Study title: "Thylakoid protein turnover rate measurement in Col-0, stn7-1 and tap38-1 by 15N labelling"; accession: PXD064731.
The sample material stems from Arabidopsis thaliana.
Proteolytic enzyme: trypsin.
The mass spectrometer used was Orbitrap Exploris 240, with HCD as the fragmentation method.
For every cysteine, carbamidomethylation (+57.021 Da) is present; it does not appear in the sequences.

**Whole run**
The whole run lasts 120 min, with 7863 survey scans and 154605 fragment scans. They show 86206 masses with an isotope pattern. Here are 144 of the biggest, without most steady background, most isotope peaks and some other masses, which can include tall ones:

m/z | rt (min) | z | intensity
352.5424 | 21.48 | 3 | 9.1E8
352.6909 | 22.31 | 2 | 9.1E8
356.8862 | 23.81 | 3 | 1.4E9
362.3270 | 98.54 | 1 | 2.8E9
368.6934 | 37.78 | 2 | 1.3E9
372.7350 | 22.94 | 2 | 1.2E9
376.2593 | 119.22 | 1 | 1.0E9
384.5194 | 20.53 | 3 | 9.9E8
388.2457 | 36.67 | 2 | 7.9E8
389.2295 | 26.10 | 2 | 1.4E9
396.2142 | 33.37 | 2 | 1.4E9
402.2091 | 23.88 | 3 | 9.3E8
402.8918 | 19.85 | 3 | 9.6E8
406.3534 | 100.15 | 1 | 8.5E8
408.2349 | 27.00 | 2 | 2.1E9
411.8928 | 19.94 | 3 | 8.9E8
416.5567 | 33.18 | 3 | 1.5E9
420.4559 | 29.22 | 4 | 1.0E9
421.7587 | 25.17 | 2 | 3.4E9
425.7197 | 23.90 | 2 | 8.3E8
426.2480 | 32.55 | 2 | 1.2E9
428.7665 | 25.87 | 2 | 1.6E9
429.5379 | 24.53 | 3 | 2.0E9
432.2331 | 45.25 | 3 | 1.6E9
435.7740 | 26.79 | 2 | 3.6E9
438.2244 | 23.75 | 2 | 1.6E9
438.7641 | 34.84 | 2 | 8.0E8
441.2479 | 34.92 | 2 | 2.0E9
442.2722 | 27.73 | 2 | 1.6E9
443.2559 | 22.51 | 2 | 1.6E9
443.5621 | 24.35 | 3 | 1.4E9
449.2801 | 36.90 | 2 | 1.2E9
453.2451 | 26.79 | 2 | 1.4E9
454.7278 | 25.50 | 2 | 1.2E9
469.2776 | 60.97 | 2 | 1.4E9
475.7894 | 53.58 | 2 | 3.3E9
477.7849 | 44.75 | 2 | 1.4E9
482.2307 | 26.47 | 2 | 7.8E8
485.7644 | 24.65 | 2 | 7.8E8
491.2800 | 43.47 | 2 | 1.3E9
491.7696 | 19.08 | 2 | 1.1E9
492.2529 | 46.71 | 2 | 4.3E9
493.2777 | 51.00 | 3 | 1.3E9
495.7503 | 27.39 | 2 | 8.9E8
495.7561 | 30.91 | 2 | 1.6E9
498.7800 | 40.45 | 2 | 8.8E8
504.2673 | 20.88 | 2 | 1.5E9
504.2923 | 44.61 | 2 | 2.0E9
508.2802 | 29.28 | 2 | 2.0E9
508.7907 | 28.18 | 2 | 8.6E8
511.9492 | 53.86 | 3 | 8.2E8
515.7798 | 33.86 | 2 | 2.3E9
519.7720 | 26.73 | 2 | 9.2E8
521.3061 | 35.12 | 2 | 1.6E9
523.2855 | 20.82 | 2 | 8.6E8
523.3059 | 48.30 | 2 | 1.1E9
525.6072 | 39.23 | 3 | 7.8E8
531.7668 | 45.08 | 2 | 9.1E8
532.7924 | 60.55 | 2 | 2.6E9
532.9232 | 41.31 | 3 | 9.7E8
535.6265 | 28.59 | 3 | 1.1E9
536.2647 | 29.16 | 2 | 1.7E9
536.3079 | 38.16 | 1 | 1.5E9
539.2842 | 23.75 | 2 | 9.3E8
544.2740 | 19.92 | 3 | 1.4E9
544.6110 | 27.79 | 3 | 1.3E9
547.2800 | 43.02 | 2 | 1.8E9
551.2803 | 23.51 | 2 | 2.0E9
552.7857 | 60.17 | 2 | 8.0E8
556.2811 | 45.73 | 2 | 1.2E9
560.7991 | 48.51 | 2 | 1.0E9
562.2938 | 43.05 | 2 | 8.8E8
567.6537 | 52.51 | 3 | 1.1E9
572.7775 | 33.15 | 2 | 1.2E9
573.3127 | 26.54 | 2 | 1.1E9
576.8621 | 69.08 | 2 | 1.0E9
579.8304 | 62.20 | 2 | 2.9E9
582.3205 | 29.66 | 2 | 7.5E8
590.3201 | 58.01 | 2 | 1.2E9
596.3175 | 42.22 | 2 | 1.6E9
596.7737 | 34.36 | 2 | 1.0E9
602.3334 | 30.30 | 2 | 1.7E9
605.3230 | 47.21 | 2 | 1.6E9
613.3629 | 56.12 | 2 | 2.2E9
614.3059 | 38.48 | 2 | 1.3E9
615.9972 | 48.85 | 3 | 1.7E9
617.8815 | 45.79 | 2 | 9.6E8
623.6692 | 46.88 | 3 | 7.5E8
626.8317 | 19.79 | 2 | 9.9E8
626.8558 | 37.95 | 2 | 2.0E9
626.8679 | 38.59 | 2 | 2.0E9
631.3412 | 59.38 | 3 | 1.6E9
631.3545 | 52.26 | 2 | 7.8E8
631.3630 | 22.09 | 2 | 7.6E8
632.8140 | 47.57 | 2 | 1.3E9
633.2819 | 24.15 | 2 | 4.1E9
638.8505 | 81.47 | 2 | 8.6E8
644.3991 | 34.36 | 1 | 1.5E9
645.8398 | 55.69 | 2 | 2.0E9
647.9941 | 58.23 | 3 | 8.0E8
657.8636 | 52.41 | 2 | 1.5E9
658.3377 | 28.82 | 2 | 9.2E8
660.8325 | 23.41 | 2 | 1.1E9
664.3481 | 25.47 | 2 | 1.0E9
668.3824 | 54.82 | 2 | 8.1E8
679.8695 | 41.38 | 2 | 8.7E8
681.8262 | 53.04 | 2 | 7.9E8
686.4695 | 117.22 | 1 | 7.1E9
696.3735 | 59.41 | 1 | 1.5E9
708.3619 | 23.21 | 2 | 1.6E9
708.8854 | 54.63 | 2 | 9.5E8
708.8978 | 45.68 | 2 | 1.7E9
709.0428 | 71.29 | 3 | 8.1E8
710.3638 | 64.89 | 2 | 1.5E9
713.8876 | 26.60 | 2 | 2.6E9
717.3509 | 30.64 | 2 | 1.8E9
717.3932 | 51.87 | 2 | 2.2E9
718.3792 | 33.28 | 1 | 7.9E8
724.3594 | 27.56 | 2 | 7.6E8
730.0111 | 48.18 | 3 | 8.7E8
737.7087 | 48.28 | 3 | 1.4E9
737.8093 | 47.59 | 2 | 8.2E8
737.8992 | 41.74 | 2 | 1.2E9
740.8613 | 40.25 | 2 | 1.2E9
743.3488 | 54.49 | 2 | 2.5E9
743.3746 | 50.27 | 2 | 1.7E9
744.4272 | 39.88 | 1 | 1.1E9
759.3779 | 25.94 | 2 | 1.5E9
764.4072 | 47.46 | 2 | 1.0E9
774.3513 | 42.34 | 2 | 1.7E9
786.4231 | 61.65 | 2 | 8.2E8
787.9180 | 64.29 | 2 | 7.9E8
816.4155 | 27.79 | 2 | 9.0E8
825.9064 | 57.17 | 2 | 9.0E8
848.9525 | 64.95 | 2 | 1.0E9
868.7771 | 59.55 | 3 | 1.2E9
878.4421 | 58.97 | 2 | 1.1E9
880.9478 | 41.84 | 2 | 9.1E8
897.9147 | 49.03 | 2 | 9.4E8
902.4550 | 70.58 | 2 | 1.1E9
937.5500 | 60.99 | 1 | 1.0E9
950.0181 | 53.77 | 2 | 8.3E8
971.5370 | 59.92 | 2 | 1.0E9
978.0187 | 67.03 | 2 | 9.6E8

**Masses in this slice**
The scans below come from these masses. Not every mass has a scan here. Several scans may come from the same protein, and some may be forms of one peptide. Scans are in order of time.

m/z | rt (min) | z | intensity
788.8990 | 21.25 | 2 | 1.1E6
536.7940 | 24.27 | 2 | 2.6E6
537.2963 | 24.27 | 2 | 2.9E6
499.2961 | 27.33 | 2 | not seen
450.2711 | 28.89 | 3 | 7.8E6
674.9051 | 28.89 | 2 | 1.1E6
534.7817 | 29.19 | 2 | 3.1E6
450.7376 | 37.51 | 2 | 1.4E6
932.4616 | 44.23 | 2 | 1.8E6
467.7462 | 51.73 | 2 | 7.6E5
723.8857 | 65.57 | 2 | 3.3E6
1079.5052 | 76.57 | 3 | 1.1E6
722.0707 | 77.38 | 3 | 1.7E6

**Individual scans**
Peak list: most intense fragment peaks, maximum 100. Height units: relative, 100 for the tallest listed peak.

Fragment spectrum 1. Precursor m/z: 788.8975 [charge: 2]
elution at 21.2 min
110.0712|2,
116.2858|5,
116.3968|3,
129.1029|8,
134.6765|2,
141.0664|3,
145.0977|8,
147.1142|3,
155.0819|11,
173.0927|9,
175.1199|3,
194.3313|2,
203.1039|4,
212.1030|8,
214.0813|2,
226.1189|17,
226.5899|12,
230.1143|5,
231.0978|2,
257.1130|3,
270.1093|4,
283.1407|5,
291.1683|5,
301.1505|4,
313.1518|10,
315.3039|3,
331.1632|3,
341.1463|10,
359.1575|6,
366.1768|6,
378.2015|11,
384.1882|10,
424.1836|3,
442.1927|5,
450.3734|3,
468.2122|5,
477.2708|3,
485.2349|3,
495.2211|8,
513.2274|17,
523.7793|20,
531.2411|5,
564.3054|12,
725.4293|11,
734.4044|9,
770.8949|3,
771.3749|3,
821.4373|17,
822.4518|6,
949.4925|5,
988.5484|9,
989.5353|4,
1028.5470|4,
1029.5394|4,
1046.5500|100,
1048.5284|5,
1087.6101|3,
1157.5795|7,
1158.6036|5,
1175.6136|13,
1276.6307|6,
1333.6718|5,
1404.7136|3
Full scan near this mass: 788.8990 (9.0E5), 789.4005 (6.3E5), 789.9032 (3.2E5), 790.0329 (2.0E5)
Peak identities:
147.1142 y1 +K
291.1683 y3 +GS
378.2015 y4 +S
477.2708 y5 +V
564.3054 y6 +S
734.4044 y8 +GL
821.4373 y9 +S
949.4925 y10 +Q
1046.5500 y11 +P
523.7793 y11^2
1175.6136 y12 +E
1276.6307 y13 +T
1333.6718 y14 +G
1404.7136 y15 +A
173.0927 b2 +AT
301.1505 b4 +AG
531.2411 b6 +TE
129.1029 y1-18
1028.5470 y11-18
1029.5394 y11-17
1157.5795 y12-18
155.0819 b2-18
226.1189 b3-18
283.1407 b4-18
384.1882 b5-18
513.2274 b6-18
145.0977 a2
203.1039 int(TE-28)
212.1030 int(TAG-18)
230.1143 int(TAG)
231.0978 int(TE)
313.1518 int(PQS)
331.1632 int(TAGT)
359.1575 int(AGTE)
442.1927 int(EPQS)
Top candidate: ATAGTEPQSGLSVSGSK (99%)

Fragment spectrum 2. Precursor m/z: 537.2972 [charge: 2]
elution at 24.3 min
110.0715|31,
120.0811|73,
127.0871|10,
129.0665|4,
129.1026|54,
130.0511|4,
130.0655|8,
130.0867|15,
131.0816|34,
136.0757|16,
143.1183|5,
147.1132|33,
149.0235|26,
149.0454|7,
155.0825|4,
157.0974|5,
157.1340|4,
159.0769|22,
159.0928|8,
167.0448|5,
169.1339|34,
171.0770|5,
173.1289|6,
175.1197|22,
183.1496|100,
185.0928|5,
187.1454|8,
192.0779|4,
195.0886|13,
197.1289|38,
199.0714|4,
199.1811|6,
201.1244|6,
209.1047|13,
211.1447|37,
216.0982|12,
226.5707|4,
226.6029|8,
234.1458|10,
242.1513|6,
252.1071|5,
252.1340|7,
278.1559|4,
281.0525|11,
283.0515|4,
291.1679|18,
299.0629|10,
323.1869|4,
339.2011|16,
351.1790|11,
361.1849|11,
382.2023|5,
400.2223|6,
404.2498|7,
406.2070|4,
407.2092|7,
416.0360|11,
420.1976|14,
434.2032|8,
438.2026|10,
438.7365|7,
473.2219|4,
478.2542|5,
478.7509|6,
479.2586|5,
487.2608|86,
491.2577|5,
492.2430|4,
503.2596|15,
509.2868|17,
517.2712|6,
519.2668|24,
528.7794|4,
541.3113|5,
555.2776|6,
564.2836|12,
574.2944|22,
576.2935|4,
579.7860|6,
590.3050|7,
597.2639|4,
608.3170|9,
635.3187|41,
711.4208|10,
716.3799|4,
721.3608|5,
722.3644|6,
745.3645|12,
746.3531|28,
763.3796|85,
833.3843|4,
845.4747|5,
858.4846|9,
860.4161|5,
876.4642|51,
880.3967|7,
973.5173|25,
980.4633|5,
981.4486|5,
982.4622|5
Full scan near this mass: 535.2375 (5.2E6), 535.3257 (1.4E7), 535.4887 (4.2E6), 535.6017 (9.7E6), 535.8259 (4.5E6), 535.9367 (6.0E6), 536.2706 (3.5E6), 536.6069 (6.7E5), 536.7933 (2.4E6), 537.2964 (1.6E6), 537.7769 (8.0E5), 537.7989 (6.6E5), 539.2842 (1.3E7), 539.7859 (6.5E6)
Peak identities:
147.1132 y1 +K
234.1458 y2 +S
291.1679 y3 +G
404.2498 y4 +I
564.2836 y5 +C
635.3187 y6 +A
763.3796 y7 +Q
876.4642 y8 +I
438.7365 y8^2
973.5173 y9 +P
487.2608 y9^2
197.1289 b2 +VP
129.1026 y1-18
130.0867 y1-17
745.3645 y7-18
746.3531 y7-17
478.2542 y9-18^2
478.7509 y9-17^2
169.1339 a2
339.2011 int(PIQ)
473.2219 int(IQAC)
Top candidate: VPIQACIGSK picked at isotope +1 (99%)

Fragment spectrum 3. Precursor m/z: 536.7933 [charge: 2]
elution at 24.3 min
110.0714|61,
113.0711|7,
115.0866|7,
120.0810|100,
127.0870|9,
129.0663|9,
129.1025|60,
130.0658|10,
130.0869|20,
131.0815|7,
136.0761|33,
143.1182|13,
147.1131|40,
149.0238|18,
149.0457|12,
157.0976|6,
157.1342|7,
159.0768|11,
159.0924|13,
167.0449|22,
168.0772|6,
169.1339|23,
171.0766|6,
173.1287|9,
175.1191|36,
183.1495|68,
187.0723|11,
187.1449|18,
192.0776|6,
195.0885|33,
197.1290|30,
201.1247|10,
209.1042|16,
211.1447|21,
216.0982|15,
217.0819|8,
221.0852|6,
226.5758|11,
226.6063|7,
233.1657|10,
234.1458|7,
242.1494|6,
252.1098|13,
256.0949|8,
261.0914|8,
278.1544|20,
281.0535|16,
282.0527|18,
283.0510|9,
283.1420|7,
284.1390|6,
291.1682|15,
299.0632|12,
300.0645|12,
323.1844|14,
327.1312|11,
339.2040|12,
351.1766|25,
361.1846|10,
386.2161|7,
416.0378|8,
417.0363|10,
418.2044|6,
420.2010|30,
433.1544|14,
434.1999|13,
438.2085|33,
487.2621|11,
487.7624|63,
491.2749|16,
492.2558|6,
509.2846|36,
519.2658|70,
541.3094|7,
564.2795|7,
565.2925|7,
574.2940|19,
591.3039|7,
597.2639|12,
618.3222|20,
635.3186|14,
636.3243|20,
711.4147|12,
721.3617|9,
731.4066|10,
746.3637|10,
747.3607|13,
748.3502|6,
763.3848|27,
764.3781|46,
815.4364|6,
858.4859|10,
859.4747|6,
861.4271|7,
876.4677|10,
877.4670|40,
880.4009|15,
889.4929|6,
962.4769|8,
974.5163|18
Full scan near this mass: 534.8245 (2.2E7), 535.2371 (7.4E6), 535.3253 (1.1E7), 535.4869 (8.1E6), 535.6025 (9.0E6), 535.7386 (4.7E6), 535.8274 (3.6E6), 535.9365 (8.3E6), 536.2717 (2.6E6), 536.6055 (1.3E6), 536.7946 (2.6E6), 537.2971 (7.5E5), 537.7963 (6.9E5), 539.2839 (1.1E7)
Peak identities:
147.1131 y1 +K
234.1458 y2 +S
291.1682 y3 +G
564.2795 y5 +CI
635.3186 y6 +A
763.3848 y7 +Q
876.4677 y8 +I
487.2621 y9^2 +P
197.1290 b2 +VP
129.1025 y1-18
130.0869 y1-17
746.3637 y7-17
169.1339 a2
Top candidate: VPIQACIGSK (90%)

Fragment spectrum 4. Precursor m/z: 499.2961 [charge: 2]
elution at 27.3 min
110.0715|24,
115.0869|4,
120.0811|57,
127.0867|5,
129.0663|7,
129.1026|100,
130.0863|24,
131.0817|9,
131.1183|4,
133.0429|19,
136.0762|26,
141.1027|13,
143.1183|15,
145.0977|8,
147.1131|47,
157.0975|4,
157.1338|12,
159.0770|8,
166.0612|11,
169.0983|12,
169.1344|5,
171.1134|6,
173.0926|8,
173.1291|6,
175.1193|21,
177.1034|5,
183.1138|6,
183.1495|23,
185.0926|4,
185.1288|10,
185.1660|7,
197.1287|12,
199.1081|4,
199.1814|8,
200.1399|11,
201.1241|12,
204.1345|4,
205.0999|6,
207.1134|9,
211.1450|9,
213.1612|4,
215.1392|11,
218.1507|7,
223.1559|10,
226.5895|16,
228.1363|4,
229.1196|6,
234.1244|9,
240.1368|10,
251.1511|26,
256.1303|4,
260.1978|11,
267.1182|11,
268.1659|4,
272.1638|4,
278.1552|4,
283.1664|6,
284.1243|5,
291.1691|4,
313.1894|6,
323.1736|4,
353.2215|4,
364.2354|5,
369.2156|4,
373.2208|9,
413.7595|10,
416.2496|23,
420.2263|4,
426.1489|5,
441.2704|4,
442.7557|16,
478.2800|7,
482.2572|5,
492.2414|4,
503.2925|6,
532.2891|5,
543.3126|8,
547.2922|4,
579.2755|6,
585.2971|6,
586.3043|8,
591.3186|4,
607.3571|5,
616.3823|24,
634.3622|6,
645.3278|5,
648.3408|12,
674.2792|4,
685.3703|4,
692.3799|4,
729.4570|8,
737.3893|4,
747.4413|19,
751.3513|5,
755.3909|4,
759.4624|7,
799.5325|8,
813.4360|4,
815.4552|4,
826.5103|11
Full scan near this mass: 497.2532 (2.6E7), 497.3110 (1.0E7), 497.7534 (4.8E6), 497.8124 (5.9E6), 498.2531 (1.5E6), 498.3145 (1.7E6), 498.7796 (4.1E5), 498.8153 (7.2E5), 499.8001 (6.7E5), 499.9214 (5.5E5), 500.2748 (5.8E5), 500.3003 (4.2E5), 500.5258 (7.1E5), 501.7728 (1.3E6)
Peak identities:
147.1131 y1 +K
278.1552 y2 +M
420.2263 y4 +AA
634.3622 y6 +LT
747.4413 y7 +L
442.7557 y8^2 +H
251.1511 b2 +LH
364.2354 b3 +L
129.1026 y1-18
130.0863 y1-17
223.1559 a2
110.0715 immonium H
Top candidate: LHLLTAAMK (99%)

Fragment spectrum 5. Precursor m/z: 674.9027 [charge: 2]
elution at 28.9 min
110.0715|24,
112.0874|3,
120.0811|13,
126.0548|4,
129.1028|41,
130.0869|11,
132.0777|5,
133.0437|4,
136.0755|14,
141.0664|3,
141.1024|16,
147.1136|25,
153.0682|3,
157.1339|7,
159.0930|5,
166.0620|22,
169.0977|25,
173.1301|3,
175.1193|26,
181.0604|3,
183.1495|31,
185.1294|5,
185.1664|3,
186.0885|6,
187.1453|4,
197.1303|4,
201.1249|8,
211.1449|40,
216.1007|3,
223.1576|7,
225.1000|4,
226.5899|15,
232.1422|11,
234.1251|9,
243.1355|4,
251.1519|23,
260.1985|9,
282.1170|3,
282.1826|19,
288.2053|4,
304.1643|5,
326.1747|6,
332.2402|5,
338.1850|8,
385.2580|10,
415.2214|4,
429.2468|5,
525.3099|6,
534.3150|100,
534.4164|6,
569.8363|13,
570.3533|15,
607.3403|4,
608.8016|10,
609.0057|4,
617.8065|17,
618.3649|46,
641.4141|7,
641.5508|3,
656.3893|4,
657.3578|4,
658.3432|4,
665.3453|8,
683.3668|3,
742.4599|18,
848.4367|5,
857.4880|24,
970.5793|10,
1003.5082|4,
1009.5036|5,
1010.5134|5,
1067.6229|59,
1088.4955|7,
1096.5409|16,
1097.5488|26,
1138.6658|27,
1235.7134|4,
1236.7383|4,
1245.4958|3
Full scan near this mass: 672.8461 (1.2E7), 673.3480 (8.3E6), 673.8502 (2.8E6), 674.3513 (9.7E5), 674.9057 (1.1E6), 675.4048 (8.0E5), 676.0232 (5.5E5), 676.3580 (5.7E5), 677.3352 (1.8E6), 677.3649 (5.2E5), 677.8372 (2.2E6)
Peak identities:
175.1193 y1 +R
288.2053 y2 +L
385.2580 y3 +P
641.4141 y6 +AGK
742.4599 y7 +T
857.4880 y8 +D
429.2468 y8^2
970.5793 y9 +L
1067.6229 y10 +P
534.3150 y10^2
1138.6658 y11 +A
569.8363 y11^2
1235.7134 y12 +P
618.3649 y12^2
211.1449 b2 +IP
282.1826 b3 +A
607.3403 b6 +PLD
525.3099 y10-18^2
183.1495 a2
141.1024 int(PA-28)
169.0977 int(PA)
326.1747 int(PLD)
112.0874 immonium R-17
Top candidate: IPAPLDTAGKPLR (99%)

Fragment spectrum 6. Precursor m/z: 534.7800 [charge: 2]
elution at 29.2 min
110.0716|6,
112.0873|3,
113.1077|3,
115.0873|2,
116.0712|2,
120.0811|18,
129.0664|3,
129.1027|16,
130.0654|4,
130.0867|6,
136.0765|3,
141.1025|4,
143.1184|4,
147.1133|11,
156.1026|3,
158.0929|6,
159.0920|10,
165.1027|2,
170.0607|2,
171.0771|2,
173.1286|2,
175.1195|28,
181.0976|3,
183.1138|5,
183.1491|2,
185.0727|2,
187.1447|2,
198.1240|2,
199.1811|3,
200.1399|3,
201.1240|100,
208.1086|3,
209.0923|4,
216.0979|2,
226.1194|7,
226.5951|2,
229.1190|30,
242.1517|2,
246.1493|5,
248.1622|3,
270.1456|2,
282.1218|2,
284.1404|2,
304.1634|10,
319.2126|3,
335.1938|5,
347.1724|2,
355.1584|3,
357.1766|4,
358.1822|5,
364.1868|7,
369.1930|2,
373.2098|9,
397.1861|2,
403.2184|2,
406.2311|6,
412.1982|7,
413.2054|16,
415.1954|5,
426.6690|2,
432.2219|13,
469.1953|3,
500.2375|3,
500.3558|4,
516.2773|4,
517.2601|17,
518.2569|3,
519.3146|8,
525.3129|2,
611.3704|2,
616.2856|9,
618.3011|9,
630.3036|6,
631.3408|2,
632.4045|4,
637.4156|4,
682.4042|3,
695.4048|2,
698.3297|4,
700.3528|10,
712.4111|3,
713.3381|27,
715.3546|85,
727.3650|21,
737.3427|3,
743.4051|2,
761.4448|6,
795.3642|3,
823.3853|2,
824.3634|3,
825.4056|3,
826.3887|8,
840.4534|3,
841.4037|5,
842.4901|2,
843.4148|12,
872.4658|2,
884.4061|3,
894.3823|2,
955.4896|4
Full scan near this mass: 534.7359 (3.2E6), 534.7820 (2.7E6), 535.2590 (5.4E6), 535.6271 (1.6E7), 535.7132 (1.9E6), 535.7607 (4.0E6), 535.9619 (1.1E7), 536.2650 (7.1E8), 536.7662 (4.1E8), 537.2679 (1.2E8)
Peak identities:
147.1133 y1 +K
373.2098 y3 +PE
727.3650 y7
364.1868 y7^2
840.4534 y8 +L
229.1190 b2 +ID
129.1027 y1-18
130.0867 y1-17
201.1240 a2
226.1194 int(PGA)
Top candidate: IDLPGAEPEK (75%)

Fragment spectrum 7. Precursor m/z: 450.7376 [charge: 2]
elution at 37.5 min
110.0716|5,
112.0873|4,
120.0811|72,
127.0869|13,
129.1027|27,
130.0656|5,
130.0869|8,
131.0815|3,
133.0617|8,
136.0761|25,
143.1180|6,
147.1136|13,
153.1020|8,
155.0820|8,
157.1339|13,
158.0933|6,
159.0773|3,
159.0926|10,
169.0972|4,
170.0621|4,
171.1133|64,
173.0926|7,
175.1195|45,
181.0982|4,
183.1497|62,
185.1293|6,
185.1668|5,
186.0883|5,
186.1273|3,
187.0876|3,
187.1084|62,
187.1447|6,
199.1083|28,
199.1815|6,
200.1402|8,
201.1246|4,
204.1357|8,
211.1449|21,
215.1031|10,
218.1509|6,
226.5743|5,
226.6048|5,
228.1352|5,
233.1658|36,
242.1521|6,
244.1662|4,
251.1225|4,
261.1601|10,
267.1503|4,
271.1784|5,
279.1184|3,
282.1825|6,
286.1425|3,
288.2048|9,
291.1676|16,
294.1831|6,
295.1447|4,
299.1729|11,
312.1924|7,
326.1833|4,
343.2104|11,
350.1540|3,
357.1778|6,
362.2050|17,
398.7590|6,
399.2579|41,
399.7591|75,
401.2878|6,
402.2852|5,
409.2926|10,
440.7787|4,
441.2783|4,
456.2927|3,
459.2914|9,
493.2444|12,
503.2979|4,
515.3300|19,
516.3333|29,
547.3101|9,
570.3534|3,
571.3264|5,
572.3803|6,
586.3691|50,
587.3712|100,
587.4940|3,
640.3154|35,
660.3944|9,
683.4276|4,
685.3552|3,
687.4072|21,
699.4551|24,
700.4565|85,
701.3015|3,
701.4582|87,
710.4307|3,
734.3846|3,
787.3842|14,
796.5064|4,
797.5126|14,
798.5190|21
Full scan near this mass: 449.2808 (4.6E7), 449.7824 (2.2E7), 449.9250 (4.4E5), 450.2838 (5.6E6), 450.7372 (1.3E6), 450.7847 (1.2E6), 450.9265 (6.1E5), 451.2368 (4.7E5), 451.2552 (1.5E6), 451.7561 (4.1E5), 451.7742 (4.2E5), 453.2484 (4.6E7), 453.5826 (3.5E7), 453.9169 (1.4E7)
Peak identities:
147.1136 y1 +K
204.1357 y2 +G
291.1676 y3 +S
362.2050 y4 +A
493.2444 y5 +M
640.3154 y6 +F
787.3842 y7 +F
261.1601 b2 +IF
129.1027 y1-18
130.0869 y1-17
187.1084 y2-17
173.0926 y4-17^2
233.1658 a2
350.1540 int(FMA)
120.0811 immonium F
Top candidate: IFFMASGK (99%)

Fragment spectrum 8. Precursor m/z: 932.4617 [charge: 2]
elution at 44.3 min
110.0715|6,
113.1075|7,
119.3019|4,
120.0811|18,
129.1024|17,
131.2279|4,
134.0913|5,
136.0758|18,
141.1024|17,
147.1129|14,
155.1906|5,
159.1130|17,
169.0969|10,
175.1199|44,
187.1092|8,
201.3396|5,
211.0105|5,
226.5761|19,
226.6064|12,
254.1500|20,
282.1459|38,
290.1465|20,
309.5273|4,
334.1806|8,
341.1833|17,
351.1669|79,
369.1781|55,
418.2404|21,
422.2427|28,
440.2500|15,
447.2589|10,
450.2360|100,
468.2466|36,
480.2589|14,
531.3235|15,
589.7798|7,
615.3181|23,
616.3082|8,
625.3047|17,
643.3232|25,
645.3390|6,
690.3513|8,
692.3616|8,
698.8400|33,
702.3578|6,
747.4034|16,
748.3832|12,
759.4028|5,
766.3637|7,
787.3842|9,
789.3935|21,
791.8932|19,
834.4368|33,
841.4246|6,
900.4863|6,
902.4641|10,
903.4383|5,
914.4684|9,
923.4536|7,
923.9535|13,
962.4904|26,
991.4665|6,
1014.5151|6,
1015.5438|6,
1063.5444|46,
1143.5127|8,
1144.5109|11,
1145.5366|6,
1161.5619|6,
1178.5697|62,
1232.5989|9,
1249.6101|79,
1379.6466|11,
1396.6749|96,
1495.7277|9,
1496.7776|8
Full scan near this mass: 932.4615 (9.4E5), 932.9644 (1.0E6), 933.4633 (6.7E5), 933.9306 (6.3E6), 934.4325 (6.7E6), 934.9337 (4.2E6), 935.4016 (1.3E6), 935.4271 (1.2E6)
Peak identities:
175.1199 y1 +R
290.1465 y2 +D
418.2404 y3 +K
531.3235 y4 +I
747.4034 y6 +SE
834.4368 y7 +S
962.4904 y8 +Q
1063.5444 y9 +T
1178.5697 y10 +D
589.7798 y10^2
1249.6101 y11 +A
625.3047 y11^2
1396.6749 y12 +F
698.8400 y12^2
1495.7277 y13 +V
748.3832 y13^2
791.8932 y14^2 +S
841.4246 y15^2 +V
282.1459 b3 +[Gln->pyro-Glu]-QAV
369.1781 b4 +S
468.2466 b5 +V
615.3181 b6 +F
1232.5989 y11-17
616.3082 y11-18^2
1379.6466 y12-17
351.1669 b4-18
450.2360 b5-18
254.1500 a3
341.1833 a4
440.2500 a5
923.4536 parent-18^2
923.9535 parent-17^2
159.1130 int(VS-28)
169.0969 int(VS-18)
187.1092 int(VS)
120.0811 immonium F
Top candidate: [Gln->pyro-Glu]-QAVSVFADTQSSEIKDR (99%)

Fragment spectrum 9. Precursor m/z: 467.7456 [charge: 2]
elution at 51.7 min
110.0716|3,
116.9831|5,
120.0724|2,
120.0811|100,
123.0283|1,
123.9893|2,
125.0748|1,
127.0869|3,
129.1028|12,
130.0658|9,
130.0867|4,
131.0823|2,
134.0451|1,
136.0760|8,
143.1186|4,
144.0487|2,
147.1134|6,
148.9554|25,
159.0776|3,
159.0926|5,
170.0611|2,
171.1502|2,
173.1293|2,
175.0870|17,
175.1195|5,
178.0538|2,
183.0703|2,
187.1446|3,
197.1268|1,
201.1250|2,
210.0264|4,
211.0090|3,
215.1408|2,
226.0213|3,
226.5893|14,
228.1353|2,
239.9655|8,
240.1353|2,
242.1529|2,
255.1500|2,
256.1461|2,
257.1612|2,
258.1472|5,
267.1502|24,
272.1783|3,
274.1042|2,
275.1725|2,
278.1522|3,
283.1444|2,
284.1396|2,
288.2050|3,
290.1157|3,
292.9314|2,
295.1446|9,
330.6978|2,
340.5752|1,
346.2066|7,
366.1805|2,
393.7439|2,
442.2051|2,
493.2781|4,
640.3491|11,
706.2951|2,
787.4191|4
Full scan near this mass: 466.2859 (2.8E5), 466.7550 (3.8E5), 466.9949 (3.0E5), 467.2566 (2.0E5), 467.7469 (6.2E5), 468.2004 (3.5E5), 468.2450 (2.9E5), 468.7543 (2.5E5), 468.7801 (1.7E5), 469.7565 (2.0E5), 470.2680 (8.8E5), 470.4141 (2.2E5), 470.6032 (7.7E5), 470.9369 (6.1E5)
Peak identities:
147.1134 y1 +K
275.1725 y2 +Q
346.2066 y3 +A
493.2781 y4 +F
640.3491 y5 +F
787.4191 y6 +F
295.1446 b2 +FF
129.1028 y1-18
130.0867 y1-17
257.1612 y2-18
258.1472 y2-17
267.1502 a2
366.1805 int(FFA)
120.0811 immonium F
Top candidate: FFFFAQK (99%)

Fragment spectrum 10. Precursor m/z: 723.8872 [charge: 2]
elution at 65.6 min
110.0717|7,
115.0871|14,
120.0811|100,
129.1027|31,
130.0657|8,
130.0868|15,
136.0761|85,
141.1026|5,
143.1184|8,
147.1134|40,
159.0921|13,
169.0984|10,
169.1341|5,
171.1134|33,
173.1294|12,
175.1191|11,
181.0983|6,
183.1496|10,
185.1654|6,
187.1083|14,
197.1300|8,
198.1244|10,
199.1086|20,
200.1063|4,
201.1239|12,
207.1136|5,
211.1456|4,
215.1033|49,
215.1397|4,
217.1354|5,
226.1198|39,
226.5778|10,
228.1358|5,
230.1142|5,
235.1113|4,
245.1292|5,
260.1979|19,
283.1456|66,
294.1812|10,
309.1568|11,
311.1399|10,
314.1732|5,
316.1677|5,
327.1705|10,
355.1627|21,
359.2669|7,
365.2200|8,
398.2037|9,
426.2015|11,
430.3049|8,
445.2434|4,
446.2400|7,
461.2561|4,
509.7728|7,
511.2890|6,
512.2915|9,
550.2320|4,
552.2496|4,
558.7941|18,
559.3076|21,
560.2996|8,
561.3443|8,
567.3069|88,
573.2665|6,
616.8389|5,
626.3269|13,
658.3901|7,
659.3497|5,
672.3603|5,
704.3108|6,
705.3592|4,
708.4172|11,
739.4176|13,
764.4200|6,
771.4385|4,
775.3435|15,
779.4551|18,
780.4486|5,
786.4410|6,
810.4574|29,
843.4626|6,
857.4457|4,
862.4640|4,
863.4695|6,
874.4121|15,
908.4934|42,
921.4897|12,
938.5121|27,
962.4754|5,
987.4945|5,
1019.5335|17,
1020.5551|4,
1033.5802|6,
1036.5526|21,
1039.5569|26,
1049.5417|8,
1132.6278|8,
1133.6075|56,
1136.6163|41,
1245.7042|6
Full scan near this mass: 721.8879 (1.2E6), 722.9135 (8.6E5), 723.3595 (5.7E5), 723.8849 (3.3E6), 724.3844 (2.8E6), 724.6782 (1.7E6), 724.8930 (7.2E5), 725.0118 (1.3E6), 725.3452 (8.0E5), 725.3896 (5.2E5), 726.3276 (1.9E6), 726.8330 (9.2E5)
Peak identities:
147.1134 y1 +K
260.1979 y2 +L
359.2669 y3 +V
430.3049 y4 +A
561.3443 y5 +M
708.4172 y6 +F
779.4551 y7 +A
908.4934 y8 +E
1036.5526 y9 +Q
1133.6075 y10 +P
567.3069 y10^2
616.8389 y11^2 +V
215.1033 b2 +VD
314.1732 b3 +V
129.1027 y1-18
130.0868 y1-17
446.2400 y8-17^2
1019.5335 y9-17
509.7728 y9-18^2
558.7941 y10-17^2
187.1083 a2
355.1627 int(PQE)
426.2015 int(PQEA)
573.2665 int(PQEAF)
704.3108 int(PQEAFM)
120.0811 immonium F
Top candidate: VDVPQEAFMAVLK (99%)

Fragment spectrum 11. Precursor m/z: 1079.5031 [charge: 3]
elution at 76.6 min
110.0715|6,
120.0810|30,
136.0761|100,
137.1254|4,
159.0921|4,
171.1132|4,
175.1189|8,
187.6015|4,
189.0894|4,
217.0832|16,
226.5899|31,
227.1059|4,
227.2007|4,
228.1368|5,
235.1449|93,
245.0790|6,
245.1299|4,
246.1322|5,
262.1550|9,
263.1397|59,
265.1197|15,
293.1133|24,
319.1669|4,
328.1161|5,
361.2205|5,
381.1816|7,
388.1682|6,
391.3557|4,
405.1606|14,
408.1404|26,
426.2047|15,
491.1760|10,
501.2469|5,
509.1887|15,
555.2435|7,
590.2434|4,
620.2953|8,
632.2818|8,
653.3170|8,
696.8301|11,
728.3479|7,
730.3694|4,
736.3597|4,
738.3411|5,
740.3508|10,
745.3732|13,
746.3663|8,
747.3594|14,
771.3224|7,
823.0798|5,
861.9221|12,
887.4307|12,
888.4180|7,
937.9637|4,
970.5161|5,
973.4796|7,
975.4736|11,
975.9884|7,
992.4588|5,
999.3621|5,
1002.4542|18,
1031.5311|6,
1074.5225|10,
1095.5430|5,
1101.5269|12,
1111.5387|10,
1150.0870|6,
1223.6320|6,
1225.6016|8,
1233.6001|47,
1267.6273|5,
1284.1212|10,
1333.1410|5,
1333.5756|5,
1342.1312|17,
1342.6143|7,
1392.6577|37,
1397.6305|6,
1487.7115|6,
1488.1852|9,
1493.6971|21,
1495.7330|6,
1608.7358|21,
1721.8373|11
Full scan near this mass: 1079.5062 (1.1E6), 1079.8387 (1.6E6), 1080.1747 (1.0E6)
Peak identities:
175.1189 y1 +R
262.1550 y2 +S
361.2205 y3 +V
653.3170 y5 +YE
740.3508 y6 +S
887.4307 y7 +F
1002.4542 y8 +D
1101.5269 y9 +V
1392.6577 y12 +PGH
696.8301 y12^2
1493.6971 y13 +T
747.3594 y13^2
1608.7358 y14 +D
1721.8373 y15 +I
1031.5311 y18^2 +LNL
1111.5387 y19^2 +C
1233.6001 y21^2 +PF
1284.1212 y22^2 +T
1487.7115 y25^2 +YED
263.1397 b2 +YV
426.2047 b3 +Y
555.2435 b4 +E
771.3224 b6 +DT
1488.1852 b25^2
738.3411 y13-18^2
1333.1410 y23-17^2
1397.6305 y24-17^2
245.1299 b2-18
235.1449 a2
189.0894 int(DT-28)
217.0832 int(DT)
228.1368 int(LN)
245.0790 int(ED)
265.1197 int(YE-28)
293.1133 int(YE)
388.1682 int(CLN)
405.1606 int(PFC)
408.1404 int(YED)
509.1887 int(YEDT)
745.3732 int(PFCLNL)
110.0715 immonium H
120.0810 immonium F
136.0761 immonium Y
Top candidate: YVYEDTPFCLNLIDTPGHVDFSYEVSR (99%)

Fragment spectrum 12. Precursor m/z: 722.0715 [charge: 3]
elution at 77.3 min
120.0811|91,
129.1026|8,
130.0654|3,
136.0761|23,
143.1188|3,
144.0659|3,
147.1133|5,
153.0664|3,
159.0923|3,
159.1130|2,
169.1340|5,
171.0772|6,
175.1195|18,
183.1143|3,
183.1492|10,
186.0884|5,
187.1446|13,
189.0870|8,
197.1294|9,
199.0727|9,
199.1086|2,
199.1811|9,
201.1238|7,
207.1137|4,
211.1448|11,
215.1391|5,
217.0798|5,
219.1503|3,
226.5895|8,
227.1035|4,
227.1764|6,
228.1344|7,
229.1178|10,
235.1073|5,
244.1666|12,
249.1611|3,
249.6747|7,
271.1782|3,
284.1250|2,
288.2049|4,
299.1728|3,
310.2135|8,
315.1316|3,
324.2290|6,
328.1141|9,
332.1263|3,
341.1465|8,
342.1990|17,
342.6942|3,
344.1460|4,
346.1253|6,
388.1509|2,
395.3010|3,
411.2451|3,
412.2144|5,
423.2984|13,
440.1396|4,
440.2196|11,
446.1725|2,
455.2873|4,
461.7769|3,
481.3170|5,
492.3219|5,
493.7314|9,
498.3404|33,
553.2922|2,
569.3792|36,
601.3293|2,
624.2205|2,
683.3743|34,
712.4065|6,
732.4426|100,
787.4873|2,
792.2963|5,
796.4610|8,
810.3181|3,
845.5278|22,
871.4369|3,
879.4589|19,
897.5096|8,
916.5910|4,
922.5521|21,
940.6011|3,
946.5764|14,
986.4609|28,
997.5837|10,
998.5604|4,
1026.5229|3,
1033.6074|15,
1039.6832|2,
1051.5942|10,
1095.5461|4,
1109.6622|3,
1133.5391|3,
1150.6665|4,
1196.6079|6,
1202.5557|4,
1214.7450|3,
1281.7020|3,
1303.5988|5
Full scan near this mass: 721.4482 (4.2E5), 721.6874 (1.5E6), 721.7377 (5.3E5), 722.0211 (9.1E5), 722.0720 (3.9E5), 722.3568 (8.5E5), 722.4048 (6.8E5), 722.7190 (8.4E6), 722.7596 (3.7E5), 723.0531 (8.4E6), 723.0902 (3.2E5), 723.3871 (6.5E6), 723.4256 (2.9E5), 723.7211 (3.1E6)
Peak identities:
175.1195 y1 +R
411.2451 y3 +VH
712.4065 y6 +STI
922.5521 y8 +PL
461.7769 y8^2
1051.5942 y9 +E
1150.6665 y10 +V
1281.7020 y11 +M
229.1178 b2 +LD
342.1990 b3 +I
455.2873 b4 +L
201.1238 a2
Top candidate: LDILINAEMVEPLSTIVHR picked at isotope +1 (85%)

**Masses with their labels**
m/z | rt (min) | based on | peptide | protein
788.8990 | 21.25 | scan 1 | ATAGTEPQSGLSVSGSK | At5g08650
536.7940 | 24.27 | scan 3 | VPIQACIGSK | At5g08650
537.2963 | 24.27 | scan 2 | VPIQACIGSK picked at isotope +1 | At5g08650
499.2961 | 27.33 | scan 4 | LHLLTAAMK | BETAA-AD
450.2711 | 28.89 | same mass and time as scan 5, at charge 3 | IPAPLDTAGKPLR | At5g08650
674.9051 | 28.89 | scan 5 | IPAPLDTAGKPLR | At5g08650
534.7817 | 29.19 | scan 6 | IDLPGAEPEK (uncertain) | At5g08650, if the peptide is right
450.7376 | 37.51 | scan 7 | IFFMASGK | At5g08650
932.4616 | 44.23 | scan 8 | [Gln->pyro-Glu]-QAVSVFADTQSSEIKDR | BETAA-AD
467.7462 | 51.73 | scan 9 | FFFFAQK | BETAA-AD
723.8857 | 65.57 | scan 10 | VDVPQEAFMAVLK | At5g08650
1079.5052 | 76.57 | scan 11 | YVYEDTPFCLNLIDTPGHVDFSYEVSR | At5g08650
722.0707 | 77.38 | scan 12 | LDILINAEMVEPLSTIVHR picked at isotope +1 | At5g08650

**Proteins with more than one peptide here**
- Scans 1, 2, 3, 5, 7, 10, 11 and 12: 7 peptides of Translation factor GUF1 homolog, chloroplastic (At5g08650, Q9FNM5). These scans cover residues 52-68, 145-171, 261-273, 304-311, 565-583, 608-617 and 663-675 of its 681 residues. Scan 6 may belong here too.
- Scans 4, 8 and 9: 3 peptides of Beta-adaptin-like protein A (BETAA-AD, Q9LDK9). These scans cover residues 503-511, 566-582 and 786-792 of its 841 residues.